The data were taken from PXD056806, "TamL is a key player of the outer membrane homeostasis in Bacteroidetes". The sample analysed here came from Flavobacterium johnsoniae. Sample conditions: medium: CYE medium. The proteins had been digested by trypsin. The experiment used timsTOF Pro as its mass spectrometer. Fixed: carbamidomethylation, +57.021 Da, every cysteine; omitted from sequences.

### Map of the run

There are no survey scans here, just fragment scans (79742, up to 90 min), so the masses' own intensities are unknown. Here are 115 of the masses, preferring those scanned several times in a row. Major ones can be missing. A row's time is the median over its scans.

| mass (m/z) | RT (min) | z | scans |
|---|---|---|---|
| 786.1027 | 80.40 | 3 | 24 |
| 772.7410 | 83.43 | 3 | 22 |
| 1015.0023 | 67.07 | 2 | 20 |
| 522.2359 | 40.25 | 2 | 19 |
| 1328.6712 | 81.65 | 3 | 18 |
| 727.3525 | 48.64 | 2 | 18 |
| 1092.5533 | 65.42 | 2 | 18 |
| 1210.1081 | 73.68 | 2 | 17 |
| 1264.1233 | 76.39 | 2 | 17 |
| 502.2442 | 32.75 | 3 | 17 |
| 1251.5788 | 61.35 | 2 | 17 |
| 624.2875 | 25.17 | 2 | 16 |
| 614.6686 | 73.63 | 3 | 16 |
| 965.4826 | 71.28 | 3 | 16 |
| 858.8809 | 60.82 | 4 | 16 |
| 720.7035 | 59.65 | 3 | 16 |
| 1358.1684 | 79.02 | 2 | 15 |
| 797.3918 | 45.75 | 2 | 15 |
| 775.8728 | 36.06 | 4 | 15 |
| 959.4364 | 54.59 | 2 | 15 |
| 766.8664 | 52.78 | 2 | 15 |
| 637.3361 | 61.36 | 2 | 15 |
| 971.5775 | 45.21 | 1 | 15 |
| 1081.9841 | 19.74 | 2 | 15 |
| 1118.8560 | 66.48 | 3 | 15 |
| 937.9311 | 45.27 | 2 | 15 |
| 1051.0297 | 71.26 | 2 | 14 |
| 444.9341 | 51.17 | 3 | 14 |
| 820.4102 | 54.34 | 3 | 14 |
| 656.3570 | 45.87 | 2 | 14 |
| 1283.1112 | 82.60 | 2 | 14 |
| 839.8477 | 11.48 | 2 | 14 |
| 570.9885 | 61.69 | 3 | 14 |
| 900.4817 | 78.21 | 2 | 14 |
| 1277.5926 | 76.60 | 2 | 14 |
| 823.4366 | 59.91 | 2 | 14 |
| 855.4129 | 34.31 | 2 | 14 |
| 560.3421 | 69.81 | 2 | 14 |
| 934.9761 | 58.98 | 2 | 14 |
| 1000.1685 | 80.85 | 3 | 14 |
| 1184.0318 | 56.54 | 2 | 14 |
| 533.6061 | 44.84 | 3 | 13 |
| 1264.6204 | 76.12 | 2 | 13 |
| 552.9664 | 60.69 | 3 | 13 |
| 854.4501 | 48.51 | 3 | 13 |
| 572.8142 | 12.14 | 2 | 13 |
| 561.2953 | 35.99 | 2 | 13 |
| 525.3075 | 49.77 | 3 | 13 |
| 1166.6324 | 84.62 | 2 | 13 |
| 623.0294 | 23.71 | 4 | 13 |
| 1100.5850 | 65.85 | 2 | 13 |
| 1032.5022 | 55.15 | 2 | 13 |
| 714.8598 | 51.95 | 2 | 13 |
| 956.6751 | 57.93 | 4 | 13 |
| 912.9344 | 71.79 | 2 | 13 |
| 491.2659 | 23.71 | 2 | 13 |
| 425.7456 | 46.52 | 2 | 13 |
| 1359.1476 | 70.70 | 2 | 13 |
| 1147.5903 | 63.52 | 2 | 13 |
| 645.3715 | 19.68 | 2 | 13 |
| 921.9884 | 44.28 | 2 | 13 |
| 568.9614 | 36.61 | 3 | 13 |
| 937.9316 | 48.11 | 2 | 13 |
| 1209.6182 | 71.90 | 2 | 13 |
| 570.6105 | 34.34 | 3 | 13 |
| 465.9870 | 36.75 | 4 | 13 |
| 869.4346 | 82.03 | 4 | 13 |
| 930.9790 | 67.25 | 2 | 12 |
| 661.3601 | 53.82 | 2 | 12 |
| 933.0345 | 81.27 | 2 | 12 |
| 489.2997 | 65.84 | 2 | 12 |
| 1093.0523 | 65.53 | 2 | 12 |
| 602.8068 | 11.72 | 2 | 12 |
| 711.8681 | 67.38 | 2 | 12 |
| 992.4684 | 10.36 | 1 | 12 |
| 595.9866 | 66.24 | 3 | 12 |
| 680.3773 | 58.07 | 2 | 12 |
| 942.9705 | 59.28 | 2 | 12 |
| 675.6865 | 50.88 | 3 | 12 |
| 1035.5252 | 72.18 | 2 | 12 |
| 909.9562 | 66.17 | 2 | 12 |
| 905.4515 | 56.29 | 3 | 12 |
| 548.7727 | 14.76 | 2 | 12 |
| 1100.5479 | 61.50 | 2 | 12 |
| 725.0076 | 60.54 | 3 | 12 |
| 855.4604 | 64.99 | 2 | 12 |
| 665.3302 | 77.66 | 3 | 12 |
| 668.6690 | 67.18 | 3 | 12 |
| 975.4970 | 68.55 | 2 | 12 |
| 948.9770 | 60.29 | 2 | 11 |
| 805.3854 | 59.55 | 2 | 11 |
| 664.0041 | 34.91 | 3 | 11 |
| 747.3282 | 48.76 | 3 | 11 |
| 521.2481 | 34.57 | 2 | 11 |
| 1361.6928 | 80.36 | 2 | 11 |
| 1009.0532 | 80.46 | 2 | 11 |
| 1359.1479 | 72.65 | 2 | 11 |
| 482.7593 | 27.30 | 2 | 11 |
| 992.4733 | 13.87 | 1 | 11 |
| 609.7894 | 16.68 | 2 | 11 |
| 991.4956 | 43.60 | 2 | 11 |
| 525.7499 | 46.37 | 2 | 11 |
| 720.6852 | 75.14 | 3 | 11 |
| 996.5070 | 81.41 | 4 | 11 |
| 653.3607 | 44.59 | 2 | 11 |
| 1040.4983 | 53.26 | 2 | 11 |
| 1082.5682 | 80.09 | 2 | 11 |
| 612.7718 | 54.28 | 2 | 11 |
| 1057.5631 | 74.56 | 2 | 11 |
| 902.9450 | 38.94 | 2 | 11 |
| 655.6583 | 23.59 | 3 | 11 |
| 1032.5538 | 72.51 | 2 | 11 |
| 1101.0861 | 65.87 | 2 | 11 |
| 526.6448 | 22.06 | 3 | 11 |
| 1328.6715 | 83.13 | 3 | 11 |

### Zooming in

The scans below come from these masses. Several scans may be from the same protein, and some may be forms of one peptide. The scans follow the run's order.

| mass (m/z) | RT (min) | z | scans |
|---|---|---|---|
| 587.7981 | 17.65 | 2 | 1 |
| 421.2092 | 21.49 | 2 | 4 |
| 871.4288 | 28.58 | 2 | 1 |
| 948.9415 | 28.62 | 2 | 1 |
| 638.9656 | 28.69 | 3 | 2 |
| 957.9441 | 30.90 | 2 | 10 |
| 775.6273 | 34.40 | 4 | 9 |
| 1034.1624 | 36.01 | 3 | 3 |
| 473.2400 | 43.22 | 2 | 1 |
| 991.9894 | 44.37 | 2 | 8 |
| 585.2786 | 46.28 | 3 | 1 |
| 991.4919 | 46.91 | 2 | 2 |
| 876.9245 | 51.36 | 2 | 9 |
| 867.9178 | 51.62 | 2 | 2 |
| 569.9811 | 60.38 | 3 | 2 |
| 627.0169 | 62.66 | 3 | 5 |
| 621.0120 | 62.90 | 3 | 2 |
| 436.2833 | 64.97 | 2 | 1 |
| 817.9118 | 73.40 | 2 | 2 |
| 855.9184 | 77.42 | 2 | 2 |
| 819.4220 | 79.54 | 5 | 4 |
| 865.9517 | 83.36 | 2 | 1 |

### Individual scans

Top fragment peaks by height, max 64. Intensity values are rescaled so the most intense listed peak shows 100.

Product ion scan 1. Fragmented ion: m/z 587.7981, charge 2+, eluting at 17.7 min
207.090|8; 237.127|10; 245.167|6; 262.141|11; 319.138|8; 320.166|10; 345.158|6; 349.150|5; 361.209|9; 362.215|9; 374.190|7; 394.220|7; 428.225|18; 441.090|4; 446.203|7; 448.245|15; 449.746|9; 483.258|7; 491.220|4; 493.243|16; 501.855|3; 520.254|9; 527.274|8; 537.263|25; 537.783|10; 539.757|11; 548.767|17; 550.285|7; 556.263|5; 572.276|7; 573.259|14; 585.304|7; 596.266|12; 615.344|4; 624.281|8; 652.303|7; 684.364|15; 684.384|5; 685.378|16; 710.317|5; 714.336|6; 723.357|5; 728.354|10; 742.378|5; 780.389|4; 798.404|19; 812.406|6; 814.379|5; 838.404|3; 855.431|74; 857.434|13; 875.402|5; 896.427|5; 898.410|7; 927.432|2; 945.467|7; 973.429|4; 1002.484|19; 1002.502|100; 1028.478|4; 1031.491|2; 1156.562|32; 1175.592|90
Fragment ions:
m/z 262.141: y2 +DK
m/z 361.209: y3 +V
m/z 448.245: y4 +S
m/z 585.304: y5 +H
m/z 684.364: y6 +V
m/z 798.404: y7 +N
m/z 855.431: y8 +G
m/z 428.225: y8²⁺
m/z 1002.502: y9 +F
m/z 537.263: y10²⁺ +A
m/z 320.166: b3 +TAF
m/z 491.220: b5 +GN
m/z 814.379: b8 +VHS
m/z 1028.478: b10 +VD
m/z 780.389: y7-H2O
m/z 838.404: y8-NH3
m/z 493.243: y9-NH3²⁺
m/z 572.276: b6-H2O
m/z 573.259: b6-NH3
m/z 710.317: b7-NH3
m/z 896.427: b9-NH3
m/z 319.138: int FGN
Sequences that fit: {"TAFGNVHSVDK": "very strong, 99%"}
Source protein: Outer membrane protein beta-barrel domain-containing protein (Fjoh_1311, A5FKD0)

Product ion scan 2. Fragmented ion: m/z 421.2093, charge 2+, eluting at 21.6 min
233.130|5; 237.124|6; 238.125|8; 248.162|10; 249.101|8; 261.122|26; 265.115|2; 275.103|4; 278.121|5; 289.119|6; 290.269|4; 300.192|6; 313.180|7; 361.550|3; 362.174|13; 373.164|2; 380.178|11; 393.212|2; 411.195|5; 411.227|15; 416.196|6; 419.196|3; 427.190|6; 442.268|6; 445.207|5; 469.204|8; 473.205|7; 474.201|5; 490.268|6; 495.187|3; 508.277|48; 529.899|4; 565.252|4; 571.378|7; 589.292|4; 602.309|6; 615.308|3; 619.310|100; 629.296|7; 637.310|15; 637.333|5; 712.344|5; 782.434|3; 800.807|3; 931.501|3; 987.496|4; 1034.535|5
Fragment ions:
m/z 248.162: y2 +TK
m/z 411.227: y3 +Y
m/z 508.277: y4 +P
m/z 637.310: y5 +E
m/z 393.212: y3-H2O
m/z 490.268: y4-H2O
m/z 619.310: y5-H2O
m/z 233.130: int PY-CO
m/z 261.122: int PY
m/z 362.174: int PYT
Sequences that fit: {"GFEPYTK": "very strong, 98%"}
Source protein: Outer membrane protein beta-barrel domain-containing protein (Fjoh_1311, A5FKD0)

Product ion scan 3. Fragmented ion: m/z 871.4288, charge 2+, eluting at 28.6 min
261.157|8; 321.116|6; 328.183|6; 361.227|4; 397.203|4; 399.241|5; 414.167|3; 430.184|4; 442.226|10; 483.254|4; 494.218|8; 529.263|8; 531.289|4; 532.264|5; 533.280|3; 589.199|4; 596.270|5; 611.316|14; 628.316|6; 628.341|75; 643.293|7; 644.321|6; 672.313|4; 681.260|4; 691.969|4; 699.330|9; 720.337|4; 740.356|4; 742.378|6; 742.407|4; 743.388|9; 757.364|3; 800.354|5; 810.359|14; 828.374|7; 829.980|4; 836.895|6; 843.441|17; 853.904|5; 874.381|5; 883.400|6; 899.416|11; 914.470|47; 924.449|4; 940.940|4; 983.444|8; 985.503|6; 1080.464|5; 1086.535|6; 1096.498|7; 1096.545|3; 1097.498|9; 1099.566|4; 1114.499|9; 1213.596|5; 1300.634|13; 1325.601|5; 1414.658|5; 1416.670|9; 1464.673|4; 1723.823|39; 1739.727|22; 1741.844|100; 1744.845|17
Fragment ions:
m/z 261.157: y2 +NK
m/z 531.289: y5 +NGV
m/z 628.341: y6 +P
m/z 742.378: y7 +N
m/z 843.441: y8 +T
m/z 914.470: y9 +A
m/z 985.503: y10 +A
m/z 1099.566: y11 +N
m/z 1213.596: y12 +N
m/z 1300.634: y13 +S
m/z 1414.658: y14 +N
m/z 757.364: y15²⁺ +V
m/z 328.183: b3 +LDV
m/z 442.226: b4 +N
m/z 529.263: b5 +S
m/z 643.293: b6 +N
m/z 828.374: b8 +NA
m/z 899.416: b9 +A
m/z 1114.499: b11 +TN
m/z 1325.601: b13 +PN
m/z 611.316: y6-NH3
m/z 699.330: y14-NH3²⁺
m/z 810.359: b8-H2O
m/z 983.444: b10-NH3
m/z 1096.498: b11-H2O
m/z 1097.498: b11-NH3
m/z 1464.673: b15-NH3
m/z 1741.844: precursor
Sequences that fit: {"LDVNSNNAATNPNGVNK": "very strong, 99%"}
Source protein: Outer membrane protein beta-barrel domain-containing protein (Fjoh_1311, A5FKD0)

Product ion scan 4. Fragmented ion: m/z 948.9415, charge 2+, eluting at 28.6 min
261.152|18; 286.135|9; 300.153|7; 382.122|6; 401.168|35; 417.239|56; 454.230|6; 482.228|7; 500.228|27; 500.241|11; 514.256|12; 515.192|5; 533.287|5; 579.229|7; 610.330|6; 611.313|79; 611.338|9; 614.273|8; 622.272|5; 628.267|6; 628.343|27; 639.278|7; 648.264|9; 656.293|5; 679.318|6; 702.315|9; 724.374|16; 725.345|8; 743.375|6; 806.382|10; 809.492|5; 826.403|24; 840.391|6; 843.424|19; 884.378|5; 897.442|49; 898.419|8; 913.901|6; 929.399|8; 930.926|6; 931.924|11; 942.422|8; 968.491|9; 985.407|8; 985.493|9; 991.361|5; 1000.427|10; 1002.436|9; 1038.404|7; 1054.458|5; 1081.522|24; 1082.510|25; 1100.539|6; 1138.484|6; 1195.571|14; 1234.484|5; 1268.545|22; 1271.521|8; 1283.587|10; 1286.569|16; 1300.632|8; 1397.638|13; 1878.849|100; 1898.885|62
Fragment ions:
m/z 261.152: y2 +NK
m/z 417.239: y4 +GV
m/z 514.256: y5 +N[-17.0265]
m/z 611.313: y6 +P
m/z 725.345: y7 +N
m/z 826.403: y8 +T
m/z 897.442: y9 +A
m/z 968.491: y10 +A
m/z 1082.510: y11 +N
m/z 1283.587: y13 +SN
m/z 1397.638: y14 +N
m/z 806.382: y16²⁺ +DV
m/z 286.135: b3 +DGL
m/z 401.168: b4 +D
m/z 500.241: b5 +V
m/z 614.273: b6 +N
m/z 929.399: b9 +SNN
m/z 1000.427: b10 +A
m/z 1286.569: b13 +ATN
m/z 482.228: b5-H2O
m/z 1054.458: b11-NH3
m/z 1268.545: b13-H2O
Sequences that fit: {"DGLDVNSNNAATNPN[-17.0265]GVNK": "weak, 50%", "DGLDVNSNNAATNPNGVN[-17.0265]K": "very weak, 10%", "DGLDVNSNNAATN[-17.0265]PNGVNK": "very weak, 10%"}
Source protein: Outer membrane protein beta-barrel domain-containing protein (Fjoh_1311, A5FKD0), if the peptide is right

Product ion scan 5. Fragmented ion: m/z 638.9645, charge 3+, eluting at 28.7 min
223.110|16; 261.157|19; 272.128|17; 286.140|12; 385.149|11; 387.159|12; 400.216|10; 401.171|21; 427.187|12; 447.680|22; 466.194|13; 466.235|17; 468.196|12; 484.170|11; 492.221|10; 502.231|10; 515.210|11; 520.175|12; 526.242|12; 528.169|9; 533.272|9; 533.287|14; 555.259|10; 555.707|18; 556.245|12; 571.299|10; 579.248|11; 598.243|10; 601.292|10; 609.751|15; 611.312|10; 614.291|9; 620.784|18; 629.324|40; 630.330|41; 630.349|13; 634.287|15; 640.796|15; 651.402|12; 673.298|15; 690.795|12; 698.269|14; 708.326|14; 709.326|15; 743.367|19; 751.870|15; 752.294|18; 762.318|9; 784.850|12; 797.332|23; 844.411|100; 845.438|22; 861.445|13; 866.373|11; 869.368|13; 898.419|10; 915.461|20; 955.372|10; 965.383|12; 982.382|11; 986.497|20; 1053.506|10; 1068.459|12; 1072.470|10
Fragment ions:
m/z 261.157: y2 +NK
m/z 629.324: y6
m/z 743.367: y7 +N
m/z 844.411: y8 +T
m/z 915.461: y9 +A
m/z 986.497: y10 +A
m/z 708.326: y14²⁺
m/z 286.140: b3 +DGL
m/z 401.171: b4 +D
m/z 400.216: y4-NH3
m/z 898.419: y9-NH3
m/z 797.332: b8-H2O
Sequences that fit: {"DGLDVNSNNAATNPN[+0.9840]GVNK": "strong, 90%"}
Source protein: Outer membrane protein beta-barrel domain-containing protein (Fjoh_1311, A5FKD0)

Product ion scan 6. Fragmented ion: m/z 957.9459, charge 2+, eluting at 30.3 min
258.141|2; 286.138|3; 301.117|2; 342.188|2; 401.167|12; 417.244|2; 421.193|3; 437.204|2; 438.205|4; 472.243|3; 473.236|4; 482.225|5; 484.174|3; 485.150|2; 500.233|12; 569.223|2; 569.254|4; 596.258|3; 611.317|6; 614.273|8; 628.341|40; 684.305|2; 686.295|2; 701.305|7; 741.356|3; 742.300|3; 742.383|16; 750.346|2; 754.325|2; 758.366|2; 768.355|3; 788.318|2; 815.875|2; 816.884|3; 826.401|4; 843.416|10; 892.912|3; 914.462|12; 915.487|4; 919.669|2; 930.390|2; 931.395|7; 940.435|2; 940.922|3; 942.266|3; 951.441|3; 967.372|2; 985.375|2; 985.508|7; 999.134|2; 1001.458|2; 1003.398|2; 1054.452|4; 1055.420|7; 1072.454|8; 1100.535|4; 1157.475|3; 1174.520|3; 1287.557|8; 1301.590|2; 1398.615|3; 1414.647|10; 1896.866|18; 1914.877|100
Against scan 3, the neutral mass is about 173.03 Da heavier. Shared peaks include that scan's y6, y7, y9 and y10. Moved by the same mass: that scan's b9 to 1072.454 (b11 here), b11 to 1287.557 (b13 here).
Fragment ions:
m/z 417.244: y4
m/z 628.341: y6 +PN
m/z 742.383: y7 +N
m/z 843.416: y8 +T
m/z 914.462: y9 +A
m/z 985.508: y10 +A
m/z 1100.535: y11 +N[+0.9840]
m/z 1301.590: y13 +SN
m/z 286.138: b3 +DGL
m/z 401.167: b4 +D
m/z 500.233: b5 +V
m/z 614.273: b6 +N
m/z 701.305: b7 +S
m/z 930.390: b9 +NN[+0.9840]
m/z 1072.454: b11 +AA
m/z 1287.557: b13 +TN
m/z 611.317: y6-NH3
m/z 826.401: y8-NH3
m/z 1398.615: y14-NH3
m/z 482.225: b5-H2O
m/z 596.258: b6-H2O
m/z 1054.452: b11-H2O
m/z 1055.420: b11-NH3
m/z 258.141: a3
m/z 1914.877: precursor
Sequences that fit: {"DGLDVNSNN[+0.9840]AATNPNGVNK": "strong, 95%"}
Source protein: Outer membrane protein beta-barrel domain-containing protein (Fjoh_1311, A5FKD0)

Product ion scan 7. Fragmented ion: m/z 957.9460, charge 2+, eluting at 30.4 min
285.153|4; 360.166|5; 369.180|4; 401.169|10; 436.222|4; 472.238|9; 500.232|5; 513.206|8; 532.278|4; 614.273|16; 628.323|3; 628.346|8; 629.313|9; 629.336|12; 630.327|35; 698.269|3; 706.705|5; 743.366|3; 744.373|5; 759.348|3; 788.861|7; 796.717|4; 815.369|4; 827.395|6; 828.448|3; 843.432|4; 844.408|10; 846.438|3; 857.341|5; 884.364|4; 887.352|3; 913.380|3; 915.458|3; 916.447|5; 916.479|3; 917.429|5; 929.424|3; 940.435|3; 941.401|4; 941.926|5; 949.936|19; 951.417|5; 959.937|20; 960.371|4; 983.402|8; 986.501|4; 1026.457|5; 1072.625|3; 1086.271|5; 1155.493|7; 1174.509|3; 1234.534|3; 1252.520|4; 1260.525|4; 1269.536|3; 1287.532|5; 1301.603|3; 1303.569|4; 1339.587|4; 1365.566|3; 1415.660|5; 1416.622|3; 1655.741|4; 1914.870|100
Same precursor as scan 6 and at about the same time. A modification may sit on another residue here, which would move the fragments between the two sites. Shared peaks include scan 6's b4, b5, b6 and y13.
Fragment ions:
m/z 532.278: y5
m/z 629.336: y6 +P
m/z 743.366: y7 +N
m/z 844.408: y8 +T
m/z 915.458: y9 +A
m/z 986.501: y10 +A
m/z 1301.603: y13 +SNN
m/z 1415.660: y14 +N
m/z 401.169: b4
m/z 500.232: b5 +V
m/z 614.273: b6 +N
m/z 815.369: b8 +SN
m/z 827.395: y8-NH3
m/z 983.402: b10-NH3
m/z 1155.493: b12-NH3
m/z 1269.536: b13-NH3
m/z 369.180: int PN[+0.9840]GV
Sequences that fit: {"DGLDVNSNNAATNPN[+0.9840]GVNK": "strong, 90%"}
Source protein: Outer membrane protein beta-barrel domain-containing protein (Fjoh_1311, A5FKD0)

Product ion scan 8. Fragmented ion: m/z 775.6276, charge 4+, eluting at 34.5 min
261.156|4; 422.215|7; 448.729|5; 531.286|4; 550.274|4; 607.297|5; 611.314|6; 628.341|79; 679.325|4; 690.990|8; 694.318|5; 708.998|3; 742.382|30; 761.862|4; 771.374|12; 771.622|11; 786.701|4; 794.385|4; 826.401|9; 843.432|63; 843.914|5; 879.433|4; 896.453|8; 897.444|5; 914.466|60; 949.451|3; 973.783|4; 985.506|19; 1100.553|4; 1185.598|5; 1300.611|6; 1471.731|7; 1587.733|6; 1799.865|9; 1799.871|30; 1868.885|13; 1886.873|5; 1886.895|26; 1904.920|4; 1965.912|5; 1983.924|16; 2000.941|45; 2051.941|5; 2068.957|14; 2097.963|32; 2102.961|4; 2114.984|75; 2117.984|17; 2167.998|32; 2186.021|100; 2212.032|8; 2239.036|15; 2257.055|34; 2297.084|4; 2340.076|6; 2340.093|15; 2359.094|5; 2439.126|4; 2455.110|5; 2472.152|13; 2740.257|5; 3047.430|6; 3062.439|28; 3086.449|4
Relative to scan 3, this peptide measures about 1357.64 Da heavier. The peaks in common include that scan's y2, y5, y6, y7, y8, y9, y10 and y13. Shifted by that mass: scan 3's b4 to 1799.865 (b16 here), b5 to 1886.895 (b17 here), b6 to 2000.941 (b18 here), b8 to 2186.021 (b20 here), b9 to 2257.055 (b21 here).
Fragment ions:
m/z 261.156: y2 +NK
m/z 531.286: y5 +NGV
m/z 628.341: y6 +P
m/z 742.382: y7 +N
m/z 843.432: y8 +T
m/z 422.215: y8²⁺
m/z 914.466: y9 +A
m/z 985.506: y10 +A
m/z 550.274: y11²⁺ +N
m/z 607.297: y12²⁺ +N
m/z 1300.611: y13 +S
m/z 1471.731: b13
m/z 1799.865: b16 +DVN
m/z 1886.895: b17 +S
m/z 2000.941: b18 +N
m/z 2114.984: b19 +N
m/z 2186.021: b20 +A
m/z 2257.055: b21 +A
m/z 786.701: b22³⁺ +T
m/z 2472.152: b23 +N
m/z 2740.257: b26 +PNG
m/z 611.314: y6-NH3
m/z 826.401: y8-NH3
m/z 896.453: y9-H2O
m/z 897.444: y9-NH3
m/z 448.729: y9-H2O²⁺
m/z 1868.885: b17-H2O
m/z 1983.924: b18-NH3
m/z 2097.963: b19-NH3
m/z 2167.998: b20-H2O
m/z 2239.036: b21-H2O
m/z 2340.093: b22-H2O
m/z 2455.110: b23-NH3
m/z 771.374: precursor-NH3⁴⁺
m/z 771.622: precursor-NH3⁴⁺ 13C
Sequences that fit: {"TTAQIHTNYRDGLDVNSNNAATNPNGVNK": "strong, 90%"}
Source protein: Outer membrane protein beta-barrel domain-containing protein (Fjoh_1311, A5FKD0)

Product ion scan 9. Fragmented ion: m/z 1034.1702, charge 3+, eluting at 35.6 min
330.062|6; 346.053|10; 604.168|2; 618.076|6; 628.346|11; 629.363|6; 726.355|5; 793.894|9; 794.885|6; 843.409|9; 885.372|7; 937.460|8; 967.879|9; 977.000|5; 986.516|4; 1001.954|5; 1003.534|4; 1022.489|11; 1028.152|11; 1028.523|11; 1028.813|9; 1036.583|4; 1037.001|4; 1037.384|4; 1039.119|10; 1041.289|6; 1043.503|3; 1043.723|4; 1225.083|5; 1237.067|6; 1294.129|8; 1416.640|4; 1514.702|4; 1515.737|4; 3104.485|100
Fragment ions:
m/z 628.346: y6
m/z 1514.702: y15
m/z 1225.083: y23²⁺
m/z 793.894: b14²⁺
m/z 843.409: b15²⁺ +V
m/z 1237.067: b23²⁺
m/z 1028.152: precursor-H2O³⁺
Sequences that fit: {"TTAQIHTNYRDGLDVNSN[+0.9840]NAATNPNGVNK": "very weak, 15%", "TTAQIHTNYRDGLDVN[+0.9840]SNNAATNPNGVNK": "very weak, 10%", "TTAQIHTNYRDGLDVNSNNAATN[+0.9840]PNGVNK": "very weak, 10%", "TTAQIHTNYRDGLDVNSNN[+0.9840]AATNPNGVNK": "very weak, 10%"}
Source protein: Outer membrane protein beta-barrel domain-containing protein (Fjoh_1311, A5FKD0), if the peptide is right

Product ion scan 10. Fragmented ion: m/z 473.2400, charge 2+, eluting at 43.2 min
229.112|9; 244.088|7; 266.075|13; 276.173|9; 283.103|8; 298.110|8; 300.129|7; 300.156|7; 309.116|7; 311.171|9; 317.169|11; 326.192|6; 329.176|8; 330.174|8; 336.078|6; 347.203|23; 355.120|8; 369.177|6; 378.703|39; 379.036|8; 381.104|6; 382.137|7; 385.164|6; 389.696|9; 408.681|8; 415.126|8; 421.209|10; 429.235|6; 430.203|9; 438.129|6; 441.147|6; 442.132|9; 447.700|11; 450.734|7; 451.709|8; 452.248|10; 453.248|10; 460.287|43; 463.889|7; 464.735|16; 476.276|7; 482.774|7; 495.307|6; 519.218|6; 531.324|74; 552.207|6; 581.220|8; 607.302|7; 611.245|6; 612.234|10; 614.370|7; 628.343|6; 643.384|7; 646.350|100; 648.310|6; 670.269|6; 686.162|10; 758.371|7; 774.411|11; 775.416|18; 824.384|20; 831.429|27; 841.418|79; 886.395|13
Fragment ions:
m/z 347.203: y3 +ATR
m/z 460.287: y4 +L
m/z 531.324: y5 +A
m/z 646.350: y6 +D
m/z 774.411: y7 +Q
m/z 831.429: y8 +G
m/z 300.129: b3 +NGQ
m/z 330.174: y3-NH3
m/z 628.343: y6-H2O
m/z 378.703: y7-H2O²⁺
m/z 283.103: b3-NH3
m/z 300.156: int DAL
Sequences that fit: {"NGQDALATR": "very strong, 99%"}
Source protein: Outer membrane protein beta-barrel domain-containing protein (Fjoh_1311, A5FKD0)

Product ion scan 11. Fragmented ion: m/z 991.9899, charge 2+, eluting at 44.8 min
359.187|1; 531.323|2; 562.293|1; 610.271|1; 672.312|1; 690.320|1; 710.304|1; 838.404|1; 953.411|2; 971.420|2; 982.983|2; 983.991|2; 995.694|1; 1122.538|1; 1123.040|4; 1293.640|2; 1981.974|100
Fragment ions:
m/z 531.323: y5
m/z 1293.640: y12
m/z 359.187: b3 +TKE
m/z 690.320: b6 +TTE
m/z 672.312: b6-H2O
m/z 982.983: precursor-H2O²⁺
Sequences that fit: {"TKETTEFTVN[+0.9840]GQDALATR": "very weak, 30%", "TKETTEFTVNGQ[+0.9840]DALATR": "very weak, 10%"}
Source protein: Outer membrane protein beta-barrel domain-containing protein (Fjoh_1311, A5FKD0), if the peptide is right

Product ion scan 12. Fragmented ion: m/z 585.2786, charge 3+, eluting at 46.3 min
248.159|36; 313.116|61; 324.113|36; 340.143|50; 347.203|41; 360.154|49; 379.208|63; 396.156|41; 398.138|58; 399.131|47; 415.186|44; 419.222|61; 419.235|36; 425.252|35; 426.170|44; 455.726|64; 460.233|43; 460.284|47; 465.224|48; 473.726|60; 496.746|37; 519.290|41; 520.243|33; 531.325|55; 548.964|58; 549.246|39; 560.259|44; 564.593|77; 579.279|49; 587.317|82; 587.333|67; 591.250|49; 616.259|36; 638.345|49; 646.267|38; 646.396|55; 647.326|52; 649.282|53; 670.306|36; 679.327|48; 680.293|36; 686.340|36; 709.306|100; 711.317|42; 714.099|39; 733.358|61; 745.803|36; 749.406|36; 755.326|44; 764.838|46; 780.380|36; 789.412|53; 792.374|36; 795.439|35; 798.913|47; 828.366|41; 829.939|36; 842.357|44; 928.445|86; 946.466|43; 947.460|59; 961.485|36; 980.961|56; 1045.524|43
Compared with scan 10, this peptide measures about 808.35 Da heavier. The peaks in common include that scan's y3, y4 and y5.
Fragment ions:
m/z 347.203: y3 +ATR
m/z 460.284: y4 +L
m/z 531.325: y5 +A
m/z 946.466: y9
m/z 473.726: y9²⁺
m/z 1045.524: y10 +V
m/z 647.326: y12²⁺ +FT
m/z 709.306: b6
m/z 928.445: y9-H2O
m/z 465.224: y9-NH3²⁺
m/z 579.279: precursor-H2O³⁺
Sequences that fit: {"ETTEFTVN[+0.9840]GQDALATR": "weak, 55%"}
Source protein: Outer membrane protein beta-barrel domain-containing protein (Fjoh_1311, A5FKD0), if the peptide is right

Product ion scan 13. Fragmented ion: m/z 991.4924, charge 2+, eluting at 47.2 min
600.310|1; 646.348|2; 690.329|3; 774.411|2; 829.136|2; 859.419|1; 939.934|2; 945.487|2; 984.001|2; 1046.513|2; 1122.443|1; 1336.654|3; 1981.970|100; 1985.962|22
Relative to scan 10, the neutral mass is about 1036.50 Da heavier. Recurring here: that scan's y6 and y7. Shifted by that mass: scan 10's b3 to 1336.654 (b12 here).
Fragment ions:
m/z 646.348: y6
m/z 774.411: y7 +Q
m/z 945.487: y9 +NG
m/z 690.329: b6
m/z 1336.654: b12
Sequences that fit: {"TKETTEFTVNGQDALATR": "weak, 60%"}
Source protein: Outer membrane protein beta-barrel domain-containing protein (Fjoh_1311, A5FKD0), if the peptide is right

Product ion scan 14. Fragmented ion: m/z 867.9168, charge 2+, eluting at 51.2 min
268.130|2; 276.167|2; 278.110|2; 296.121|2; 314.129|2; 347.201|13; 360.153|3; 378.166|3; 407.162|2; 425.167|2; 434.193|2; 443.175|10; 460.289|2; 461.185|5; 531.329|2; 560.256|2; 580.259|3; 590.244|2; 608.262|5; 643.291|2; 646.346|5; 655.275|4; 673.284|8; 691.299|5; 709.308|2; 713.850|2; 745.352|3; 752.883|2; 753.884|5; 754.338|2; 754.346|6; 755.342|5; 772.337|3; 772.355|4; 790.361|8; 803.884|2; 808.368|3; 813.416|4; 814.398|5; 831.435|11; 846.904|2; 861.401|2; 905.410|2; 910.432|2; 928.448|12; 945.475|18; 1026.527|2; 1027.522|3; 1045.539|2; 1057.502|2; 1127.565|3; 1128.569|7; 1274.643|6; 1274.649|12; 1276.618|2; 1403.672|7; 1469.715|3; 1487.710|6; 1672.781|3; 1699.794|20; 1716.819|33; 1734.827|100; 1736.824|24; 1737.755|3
Relative to scan 10, the neutral mass is about 789.35 Da heavier. Shared peaks include scan 10's y3, y4, y5, y6 and y8.
Fragment ions:
m/z 276.167: y2 +TR
m/z 347.201: y3 +A
m/z 460.289: y4 +L
m/z 531.329: y5 +A
m/z 646.346: y6 +D
m/z 831.435: y8 +GQ
m/z 945.475: y9 +N
m/z 1127.565: y11 +T[-18.0106]V
m/z 1274.649: y12 +F
m/z 1403.672: y13 +E
m/z 752.883: y14²⁺ +T
m/z 461.185: b4
m/z 608.262: b5 +F
m/z 691.299: b6 +T[-18.0106]
m/z 790.361: b7 +V
m/z 813.416: y8-H2O
m/z 814.398: y8-NH3
m/z 928.448: y9-NH3
m/z 1026.527: y10-H2O
m/z 1027.522: y10-NH3
m/z 1487.710: y14-NH3
m/z 314.129: b3-H2O
m/z 443.175: b4-H2O
m/z 590.244: b5-H2O
m/z 673.284: b6-H2O
m/z 772.355: b7-H2O
m/z 580.259: a5
m/z 1734.827: precursor
m/z 360.153: int EFT[-18.0106]
m/z 378.166: int TEF
Sequences that fit: {"ETTEFT[-18.0106]VNGQDALATR": "strong, 90%"}
Source protein: Outer membrane protein beta-barrel domain-containing protein (Fjoh_1311, A5FKD0)

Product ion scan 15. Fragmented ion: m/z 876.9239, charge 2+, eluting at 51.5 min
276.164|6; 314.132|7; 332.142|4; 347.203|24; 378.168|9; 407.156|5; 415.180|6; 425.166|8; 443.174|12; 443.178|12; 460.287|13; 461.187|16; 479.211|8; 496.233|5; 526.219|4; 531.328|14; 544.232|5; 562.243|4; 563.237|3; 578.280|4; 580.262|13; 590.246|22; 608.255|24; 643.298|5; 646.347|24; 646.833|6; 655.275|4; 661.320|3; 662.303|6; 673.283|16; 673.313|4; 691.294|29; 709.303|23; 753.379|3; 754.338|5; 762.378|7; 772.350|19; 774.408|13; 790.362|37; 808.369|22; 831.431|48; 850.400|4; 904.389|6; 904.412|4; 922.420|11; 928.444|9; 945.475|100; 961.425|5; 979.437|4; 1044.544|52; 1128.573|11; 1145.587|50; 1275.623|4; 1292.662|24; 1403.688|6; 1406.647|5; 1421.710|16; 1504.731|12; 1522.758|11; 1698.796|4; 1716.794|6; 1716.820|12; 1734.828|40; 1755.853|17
Compared with scan 14, this peptide measures about 18.01 Da heavier. Recurring here: scan 14's b5, y2, y3, y4, y5, y6, y8 and y9. Shifted by that mass: that scan's b6 to 709.303, b7 to 808.369, y11 to 1145.587, y12 to 1292.662, y13 to 1421.710.
Fragment ions:
m/z 276.164: y2 +TR
m/z 347.203: y3 +A
m/z 460.287: y4 +L
m/z 531.328: y5 +A
m/z 646.347: y6 +D
m/z 774.408: y7 +Q
m/z 831.431: y8 +G
m/z 945.475: y9 +N
m/z 1044.544: y10 +V
m/z 1145.587: y11 +T
m/z 1292.662: y12 +F
m/z 646.833: y12²⁺
m/z 1421.710: y13 +E
m/z 1522.758: y14 +T
m/z 332.142: b3 +ETT
m/z 461.187: b4 +E
m/z 608.255: b5 +F
m/z 709.303: b6 +T
m/z 808.369: b7 +V
m/z 922.420: b8 +N
m/z 979.437: b9 +G
m/z 1406.647: b13
m/z 928.444: y9-NH3
m/z 1128.573: y11-NH3
m/z 1275.623: y12-NH3
m/z 1403.688: y13-H2O
m/z 1504.731: y14-H2O
m/z 314.132: b3-H2O
m/z 443.178: b4-H2O
m/z 590.246: b5-H2O
m/z 691.294: b6-H2O
m/z 790.362: b7-H2O
m/z 904.412: b8-H2O
m/z 961.425: b9-H2O
m/z 580.262: a5
m/z 378.168: int TEF
m/z 479.211: int TTEF
Sequences that fit: {"ETTEFTVNGQDALATR": "very strong, 99%"}
Source protein: Outer membrane protein beta-barrel domain-containing protein (Fjoh_1311, A5FKD0)

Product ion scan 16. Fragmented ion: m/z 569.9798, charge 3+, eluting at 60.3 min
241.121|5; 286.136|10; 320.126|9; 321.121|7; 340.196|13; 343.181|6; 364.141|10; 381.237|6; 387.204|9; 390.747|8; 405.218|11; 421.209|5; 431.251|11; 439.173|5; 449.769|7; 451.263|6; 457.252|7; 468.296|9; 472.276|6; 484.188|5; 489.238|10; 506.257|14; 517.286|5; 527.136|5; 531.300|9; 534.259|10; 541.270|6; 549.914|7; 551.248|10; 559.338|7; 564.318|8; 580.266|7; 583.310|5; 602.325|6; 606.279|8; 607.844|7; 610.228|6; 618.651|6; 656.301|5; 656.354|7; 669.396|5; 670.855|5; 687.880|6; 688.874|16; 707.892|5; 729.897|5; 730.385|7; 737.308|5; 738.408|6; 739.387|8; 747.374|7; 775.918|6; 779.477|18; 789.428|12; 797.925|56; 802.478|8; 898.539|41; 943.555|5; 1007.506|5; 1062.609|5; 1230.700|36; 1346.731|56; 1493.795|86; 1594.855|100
Fragment ions:
m/z 431.251: y4
m/z 559.338: y5 +K
m/z 898.539: y8 +PNK
m/z 449.769: y8²⁺
m/z 531.300: y9²⁺ +Y
m/z 1346.731: y12 +DGL
m/z 1493.795: y13 +F
m/z 1594.855: y14 +T
m/z 797.925: y14²⁺
m/z 534.259: b5
m/z 687.880: b12²⁺
m/z 738.408: b13²⁺ +T
m/z 607.844: y11-NH3²⁺
m/z 789.428: y14-NH3²⁺
m/z 729.897: b13-NH3²⁺
m/z 320.126: int FDG
m/z 340.196: int PNK
m/z 468.296: int PNKK
Sequences that fit: {"ITFDGLYPNKKPTIT": "very strong, 99%"}
Source protein: DUF306 domain-containing protein (Fjoh_4760, A5FAL0)

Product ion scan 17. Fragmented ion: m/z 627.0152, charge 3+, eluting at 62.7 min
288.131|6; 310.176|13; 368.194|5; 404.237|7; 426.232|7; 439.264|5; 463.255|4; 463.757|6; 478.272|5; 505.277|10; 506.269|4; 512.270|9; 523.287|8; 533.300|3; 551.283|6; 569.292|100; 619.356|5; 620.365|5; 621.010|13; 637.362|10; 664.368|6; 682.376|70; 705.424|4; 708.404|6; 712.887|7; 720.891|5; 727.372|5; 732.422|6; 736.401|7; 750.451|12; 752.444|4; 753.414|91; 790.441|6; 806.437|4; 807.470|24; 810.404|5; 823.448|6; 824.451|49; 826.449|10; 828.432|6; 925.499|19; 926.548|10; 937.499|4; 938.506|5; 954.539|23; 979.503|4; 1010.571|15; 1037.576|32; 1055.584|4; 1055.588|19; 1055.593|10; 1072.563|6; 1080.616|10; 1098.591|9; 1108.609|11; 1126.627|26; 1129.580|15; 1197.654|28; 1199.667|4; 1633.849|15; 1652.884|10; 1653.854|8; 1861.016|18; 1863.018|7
Fragment ions:
m/z 310.176: y2 +YK
m/z 512.270: y4 +TT
m/z 569.292: y5 +G
m/z 682.376: y6 +L
m/z 753.414: y7 +A
m/z 824.451: y8 +A
m/z 925.499: y9 +T
m/z 463.255: y9²⁺
m/z 1072.563: y10 +F
m/z 1129.580: y11 +G
m/z 720.891: y14²⁺ +PTI
m/z 439.264: b4
m/z 637.362: b6 +PT
m/z 750.451: b7 +I
m/z 807.470: b8 +G
m/z 404.237: b8²⁺
m/z 954.539: b9 +F
m/z 1055.588: b10 +T
m/z 1126.627: b11 +A
m/z 1197.654: b12 +A
m/z 551.283: y5-H2O
m/z 664.368: y6-H2O
m/z 806.437: y8-H2O
m/z 1633.849: y16-H2O
m/z 619.356: b6-H2O
m/z 790.441: b8-NH3
m/z 1037.576: b10-H2O
m/z 1108.609: b11-H2O
m/z 926.548: a9
m/z 621.010: precursor-H2O³⁺
m/z 426.232: int NPTI
m/z 523.287: int PNPTI
Sequences that fit: {"VKPNPTIGFTAALGTTYK": "very strong, 99%"}
Source protein: Outer membrane protein beta-barrel domain-containing protein (Fjoh_1311, A5FKD0)

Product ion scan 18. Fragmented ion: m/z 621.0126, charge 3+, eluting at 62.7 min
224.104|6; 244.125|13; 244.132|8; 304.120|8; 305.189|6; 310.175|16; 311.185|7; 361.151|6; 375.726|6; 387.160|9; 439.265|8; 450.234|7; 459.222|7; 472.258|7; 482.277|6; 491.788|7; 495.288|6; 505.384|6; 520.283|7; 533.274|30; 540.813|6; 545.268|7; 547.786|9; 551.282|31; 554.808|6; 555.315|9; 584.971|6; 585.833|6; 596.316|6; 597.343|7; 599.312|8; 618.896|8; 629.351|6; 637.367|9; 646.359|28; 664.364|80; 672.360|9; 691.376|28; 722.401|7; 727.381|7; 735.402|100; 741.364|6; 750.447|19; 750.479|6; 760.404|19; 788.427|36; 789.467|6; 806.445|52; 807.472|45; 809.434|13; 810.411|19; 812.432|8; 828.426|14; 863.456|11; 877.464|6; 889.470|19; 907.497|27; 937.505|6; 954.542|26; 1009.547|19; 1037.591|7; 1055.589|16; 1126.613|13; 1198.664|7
Fragment ions:
m/z 310.175: y2 +YK
m/z 551.282: y5 +GT[-18.0106]T
m/z 664.364: y6 +L
m/z 735.402: y7 +A
m/z 806.445: y8 +A
m/z 907.497: y9 +T
m/z 439.265: b4
m/z 637.367: b6 +PT
m/z 750.447: b7 +I
m/z 375.726: b7²⁺
m/z 807.472: b8 +G
m/z 954.542: b9 +F
m/z 1055.589: b10 +T
m/z 1126.613: b11 +A
m/z 533.274: y5-H2O
m/z 646.359: y6-H2O
m/z 788.427: y8-H2O
m/z 889.470: y9-H2O
m/z 547.786: y11-NH3²⁺
m/z 760.404: y15-NH3²⁺
m/z 789.467: b8-H2O
m/z 937.505: b9-NH3
m/z 1037.591: b10-H2O
m/z 554.808: b11-H2O²⁺
Sequences that fit: {"VKPNPTIGFTAALGT[-18.0106]TYK": "weak, 45%", "VKPNPTIGFTAALGTT[-18.0106]YK": "weak, 45%"}
Source protein: Outer membrane protein beta-barrel domain-containing protein (Fjoh_1311, A5FKD0)

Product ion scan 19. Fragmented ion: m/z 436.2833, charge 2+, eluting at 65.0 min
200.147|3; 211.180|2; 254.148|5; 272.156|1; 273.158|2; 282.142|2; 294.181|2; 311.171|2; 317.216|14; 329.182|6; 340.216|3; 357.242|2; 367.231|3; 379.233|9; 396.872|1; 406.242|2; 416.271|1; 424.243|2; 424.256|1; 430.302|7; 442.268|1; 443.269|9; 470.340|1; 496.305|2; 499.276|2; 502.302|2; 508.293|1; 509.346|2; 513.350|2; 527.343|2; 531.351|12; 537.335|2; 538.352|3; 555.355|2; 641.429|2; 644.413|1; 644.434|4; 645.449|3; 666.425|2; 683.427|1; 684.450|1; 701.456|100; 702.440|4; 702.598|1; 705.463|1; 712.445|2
Fragment ions:
m/z 317.216: y3 +GIK
m/z 430.302: y4 +L
m/z 531.351: y5 +T
m/z 644.434: y6 +L
m/z 701.456: y7 +G
m/z 442.268: b5
m/z 555.355: b6 +L
m/z 424.256: b5-H2O
m/z 537.335: b6-H2O
Sequences that fit: {"GLGLTLGIK": "weak, 50%", "GLGLTLGLK": "weak, 50%"}
Source protein: Outer membrane protein beta-barrel domain-containing protein (Fjoh_1311, A5FKD0)

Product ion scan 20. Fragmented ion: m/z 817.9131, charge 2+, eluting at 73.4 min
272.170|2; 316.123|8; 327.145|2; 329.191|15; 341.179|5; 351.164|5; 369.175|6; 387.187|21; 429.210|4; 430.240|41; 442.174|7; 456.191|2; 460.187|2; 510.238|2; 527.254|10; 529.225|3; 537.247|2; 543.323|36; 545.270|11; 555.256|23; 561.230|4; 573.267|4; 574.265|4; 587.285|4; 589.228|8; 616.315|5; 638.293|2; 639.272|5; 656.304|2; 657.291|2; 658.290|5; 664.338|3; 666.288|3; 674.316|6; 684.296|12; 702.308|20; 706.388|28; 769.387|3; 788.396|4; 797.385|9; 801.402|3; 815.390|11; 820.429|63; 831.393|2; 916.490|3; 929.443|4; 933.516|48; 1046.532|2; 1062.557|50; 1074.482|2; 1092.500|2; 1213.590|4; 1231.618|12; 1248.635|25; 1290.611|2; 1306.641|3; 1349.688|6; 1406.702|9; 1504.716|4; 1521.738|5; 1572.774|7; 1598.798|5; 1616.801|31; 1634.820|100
Fragment ions:
m/z 272.170: y2 +PR
m/z 329.191: y3 +G
m/z 430.240: y4 +T
m/z 543.323: y5 +I
m/z 706.388: y6 +Y
m/z 820.429: y7 +N
m/z 933.516: y8 +L
m/z 1062.557: y9 +E
m/z 1248.635: y10 +W
m/z 1349.688: y11 +T
m/z 1406.702: y12 +G
m/z 1521.738: y13 +D
m/z 387.187: b4
m/z 573.267: b5 +W
m/z 702.308: b6 +E
m/z 815.390: b7 +L
m/z 929.443: b8 +N
m/z 1092.500: b9 +Y
m/z 1306.641: b11 +IT
m/z 916.490: y8-NH3
m/z 1231.618: y10-NH3
m/z 616.315: y10-NH3²⁺
m/z 1504.716: y13-NH3
m/z 369.175: b4-H2O
m/z 555.256: b5-H2O
m/z 684.296: b6-H2O
m/z 797.385: b7-H2O
m/z 1074.482: b9-H2O
m/z 545.270: a5
m/z 674.316: a6
m/z 1634.820: precursor
m/z 429.210: int WEL
Sequences that fit: {"LDGTWELNYITGPR": "very strong, 99%"}
Source protein: DUF306 domain-containing protein (Fjoh_4760, A5FAL0)

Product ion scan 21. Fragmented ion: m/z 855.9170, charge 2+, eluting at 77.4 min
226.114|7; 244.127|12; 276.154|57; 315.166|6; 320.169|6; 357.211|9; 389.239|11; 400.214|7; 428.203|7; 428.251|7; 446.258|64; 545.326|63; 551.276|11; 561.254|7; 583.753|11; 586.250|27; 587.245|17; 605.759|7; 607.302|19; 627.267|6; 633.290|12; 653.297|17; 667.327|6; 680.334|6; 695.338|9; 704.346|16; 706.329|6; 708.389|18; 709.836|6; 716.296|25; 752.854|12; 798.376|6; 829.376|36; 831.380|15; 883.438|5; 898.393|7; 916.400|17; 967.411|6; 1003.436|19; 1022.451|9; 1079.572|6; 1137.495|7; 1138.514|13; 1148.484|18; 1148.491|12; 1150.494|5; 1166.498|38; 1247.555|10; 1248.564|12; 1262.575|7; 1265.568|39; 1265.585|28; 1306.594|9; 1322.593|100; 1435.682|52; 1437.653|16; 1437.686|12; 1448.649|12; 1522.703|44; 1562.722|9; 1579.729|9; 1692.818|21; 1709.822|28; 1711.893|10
Fragment ions:
m/z 276.154: y3 +SGL
m/z 389.239: y4 +I
m/z 446.258: y5 +G
m/z 545.326: y6 +V
m/z 708.389: y7 +Y
m/z 244.127: b2 +DK
m/z 587.245: b5 +PMD
m/z 716.296: b6 +E
m/z 829.376: b7 +L
m/z 916.400: b8 +S
m/z 1003.436: b9 +S
m/z 1166.498: b10 +Y
m/z 583.753: b10²⁺
m/z 1265.568: b11 +V
m/z 633.290: b11²⁺
m/z 1322.593: b12 +G
m/z 1435.682: b13 +I
m/z 1522.703: b14 +S
m/z 1579.729: b15 +G
m/z 428.251: y5-H2O
m/z 898.393: b8-H2O
m/z 1148.491: b10-H2O
m/z 1247.555: b11-H2O
m/z 752.854: b14-H2O²⁺
m/z 315.166: int GISG
m/z 357.211: int VGIS
m/z 586.250: int PMDEL
m/z 1248.564: b11-H2O 13C
Sequences that fit: {"DKPMDELSSYVGISGL": "very strong, 99%"}
Source protein: Outer membrane protein beta-barrel domain-containing protein (Fjoh_1311, A5FKD0)

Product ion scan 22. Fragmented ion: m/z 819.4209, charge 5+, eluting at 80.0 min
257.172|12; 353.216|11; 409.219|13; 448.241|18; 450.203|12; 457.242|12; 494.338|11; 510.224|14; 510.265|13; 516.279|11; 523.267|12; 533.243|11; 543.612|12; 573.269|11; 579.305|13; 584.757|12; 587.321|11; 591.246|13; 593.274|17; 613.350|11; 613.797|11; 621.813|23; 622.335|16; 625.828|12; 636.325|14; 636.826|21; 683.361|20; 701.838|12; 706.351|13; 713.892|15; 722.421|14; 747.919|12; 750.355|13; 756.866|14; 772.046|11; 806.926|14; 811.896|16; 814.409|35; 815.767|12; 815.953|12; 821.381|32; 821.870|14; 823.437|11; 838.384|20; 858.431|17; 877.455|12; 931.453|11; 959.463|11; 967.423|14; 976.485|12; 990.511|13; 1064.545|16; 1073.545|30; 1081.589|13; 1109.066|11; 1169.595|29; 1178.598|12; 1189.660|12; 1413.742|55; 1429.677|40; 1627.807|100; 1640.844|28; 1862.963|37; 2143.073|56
Fragment ions:
m/z 448.241: y4
m/z 1073.545: y10
m/z 636.325: y12²⁺ +PT
m/z 1627.807: y16
m/z 814.409: y16²⁺
m/z 931.453: y18²⁺ +FS
m/z 2143.073: y21 +PIA
m/z 1862.963: y36²⁺
m/z 722.421: b14²⁺
m/z 823.437: b16²⁺ +SD
m/z 706.351: y14-H2O²⁺
m/z 756.866: y15-H2O²⁺
m/z 516.279: int PIAFS
m/z 636.826: y12²⁺ 13C
Sequences that fit: {"VGVLVPIHGDLEITSDAYAPIAFSPTGTPTAFGNVHSVDK": "weak, 60%"}
Source protein: Outer membrane protein beta-barrel domain-containing protein (Fjoh_1311, A5FKD0), if the peptide is right

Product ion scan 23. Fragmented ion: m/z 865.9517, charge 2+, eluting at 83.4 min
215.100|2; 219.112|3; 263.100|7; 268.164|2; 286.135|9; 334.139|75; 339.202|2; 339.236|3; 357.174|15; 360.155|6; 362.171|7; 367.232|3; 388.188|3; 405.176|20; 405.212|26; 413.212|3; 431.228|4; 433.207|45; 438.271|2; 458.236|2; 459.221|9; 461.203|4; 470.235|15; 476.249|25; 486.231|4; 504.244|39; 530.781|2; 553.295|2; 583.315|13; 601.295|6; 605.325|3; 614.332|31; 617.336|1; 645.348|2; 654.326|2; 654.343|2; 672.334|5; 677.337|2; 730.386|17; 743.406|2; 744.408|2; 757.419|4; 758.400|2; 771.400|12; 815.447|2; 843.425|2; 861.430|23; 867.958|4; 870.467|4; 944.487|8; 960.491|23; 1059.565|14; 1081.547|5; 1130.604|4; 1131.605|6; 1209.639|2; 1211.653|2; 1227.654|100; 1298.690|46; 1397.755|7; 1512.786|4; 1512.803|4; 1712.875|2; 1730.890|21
Fragment ions:
m/z 413.212: y3 +EHK
m/z 470.235: y4 +G
m/z 583.315: y5 +L
m/z 730.386: y6 +F
m/z 861.430: y7 +M
m/z 960.491: y8 +V
m/z 1059.565: y9 +V
m/z 1130.604: y10 +A
m/z 1227.654: y11 +P
m/z 614.332: y11²⁺
m/z 1298.690: y12 +A
m/z 1397.755: y13 +V
m/z 1512.786: y14 +D
m/z 219.112: b2 +AF
m/z 334.139: b3 +D
m/z 433.207: b4 +V
m/z 504.244: b5 +A
m/z 601.295: b6 +P
m/z 672.334: b7 +A
m/z 771.400: b8 +V
m/z 870.467: b9 +V
m/z 843.425: y7-H2O
m/z 1209.639: y11-H2O
m/z 605.325: y11-H2O²⁺
m/z 486.231: b5-H2O
m/z 654.326: b7-H2O
m/z 405.212: a4
m/z 476.249: a5
m/z 743.406: a8
m/z 1730.890: precursor
m/z 215.100: int DV
m/z 263.100: int FD
m/z 268.164: int VAP
m/z 339.202: int VAPA
m/z 362.171: int FDV
m/z 367.232: int PAVV
Sequences that fit: {"AFDVAPAVVMFLGEHK": "very strong, 99%"}
Source protein: Outer membrane protein beta-barrel domain-containing protein (Fjoh_1311, A5FKD0)

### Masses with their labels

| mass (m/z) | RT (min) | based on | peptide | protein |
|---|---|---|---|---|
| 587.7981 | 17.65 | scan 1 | TAFGNVHSVDK | Outer membrane protein beta-barrel domain-containing protein (A5FKD0) |
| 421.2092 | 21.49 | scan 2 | GFEPYTK | Outer membrane protein beta-barrel domain-containing protein (A5FKD0) |
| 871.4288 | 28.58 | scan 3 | LDVNSNNAATNPNGVNK | Outer membrane protein beta-barrel domain-containing protein (A5FKD0) |
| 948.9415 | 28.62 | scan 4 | DGLDVNSNNAATNPN[-17.0265]GVNK (uncertain) | Outer membrane protein beta-barrel domain-containing protein (A5FKD0), if the peptide is right |
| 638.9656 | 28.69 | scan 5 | DGLDVNSNNAATNPN[+0.9840]GVNK | Outer membrane protein beta-barrel domain-containing protein (A5FKD0) |
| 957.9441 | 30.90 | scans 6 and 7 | DGLDVNSNN[+0.9840]AATNPNGVNK | Outer membrane protein beta-barrel domain-containing protein (A5FKD0) |
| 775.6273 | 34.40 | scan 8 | TTAQIHTNYRDGLDVNSNNAATNPNGVNK | Outer membrane protein beta-barrel domain-containing protein (A5FKD0) |
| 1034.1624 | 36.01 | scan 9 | TTAQIHTNYRDGLDVNSN[+0.9840]NAATNPNGVNK (only a guess) | Outer membrane protein beta-barrel domain-containing protein (A5FKD0), if the peptide is right |
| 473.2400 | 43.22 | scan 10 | NGQDALATR | Outer membrane protein beta-barrel domain-containing protein (A5FKD0) |
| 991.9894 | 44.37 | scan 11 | TKETTEFTVN[+0.9840]GQDALATR (only a guess) | Outer membrane protein beta-barrel domain-containing protein (A5FKD0), if the peptide is right |
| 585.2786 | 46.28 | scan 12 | ETTEFTVN[+0.9840]GQDALATR (uncertain) | Outer membrane protein beta-barrel domain-containing protein (A5FKD0), if the peptide is right |
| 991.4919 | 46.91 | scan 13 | TKETTEFTVNGQDALATR (uncertain) | Outer membrane protein beta-barrel domain-containing protein (A5FKD0), if the peptide is right |
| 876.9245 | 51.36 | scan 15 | ETTEFTVNGQDALATR | Outer membrane protein beta-barrel domain-containing protein (A5FKD0) |
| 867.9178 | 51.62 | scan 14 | ETTEFT[-18.0106]VNGQDALATR | Outer membrane protein beta-barrel domain-containing protein (A5FKD0) |
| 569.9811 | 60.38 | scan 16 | ITFDGLYPNKKPTIT | DUF306 domain-containing protein (A5FAL0) |
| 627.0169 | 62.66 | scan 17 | VKPNPTIGFTAALGTTYK | Outer membrane protein beta-barrel domain-containing protein (A5FKD0) |
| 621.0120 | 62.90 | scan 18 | VKPNPTIGFTAALGT[-18.0106]TYK (site uncertain) | Outer membrane protein beta-barrel domain-containing protein (A5FKD0) |
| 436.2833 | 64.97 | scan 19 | GLGLTLGIK (I or L uncertain) | Outer membrane protein beta-barrel domain-containing protein (A5FKD0) |
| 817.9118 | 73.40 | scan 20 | LDGTWELNYITGPR | DUF306 domain-containing protein (A5FAL0) |
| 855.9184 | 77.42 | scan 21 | DKPMDELSSYVGISGL | Outer membrane protein beta-barrel domain-containing protein (A5FKD0) |
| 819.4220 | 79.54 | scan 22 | VGVLVPIHGDLEITSDAYAPIAFSPTGTPTAFGNVHSVDK (uncertain) | Outer membrane protein beta-barrel domain-containing protein (A5FKD0), if the peptide is right |
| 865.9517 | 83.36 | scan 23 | AFDVAPAVVMFLGEHK | Outer membrane protein beta-barrel domain-containing protein (A5FKD0) |

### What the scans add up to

- Scans 1, 2, 3, 5, 6, 7, 8, 10, 14, 15, 17, 18, 19, 21 and 23: 11 peptides of Outer membrane protein beta-barrel domain-containing protein (Fjoh_1311, A5FKD0). These scans cover residues 134-156, 186-214 and 238-305 of its 308 residues. Scans 4, 9, 11, 12, 13 and 22 may belong here too.
- Scans 16 and 20: 2 peptides of DUF306 domain-containing protein (Fjoh_4760, A5FAL0). These scans cover residues 32-60 of its 145 residues.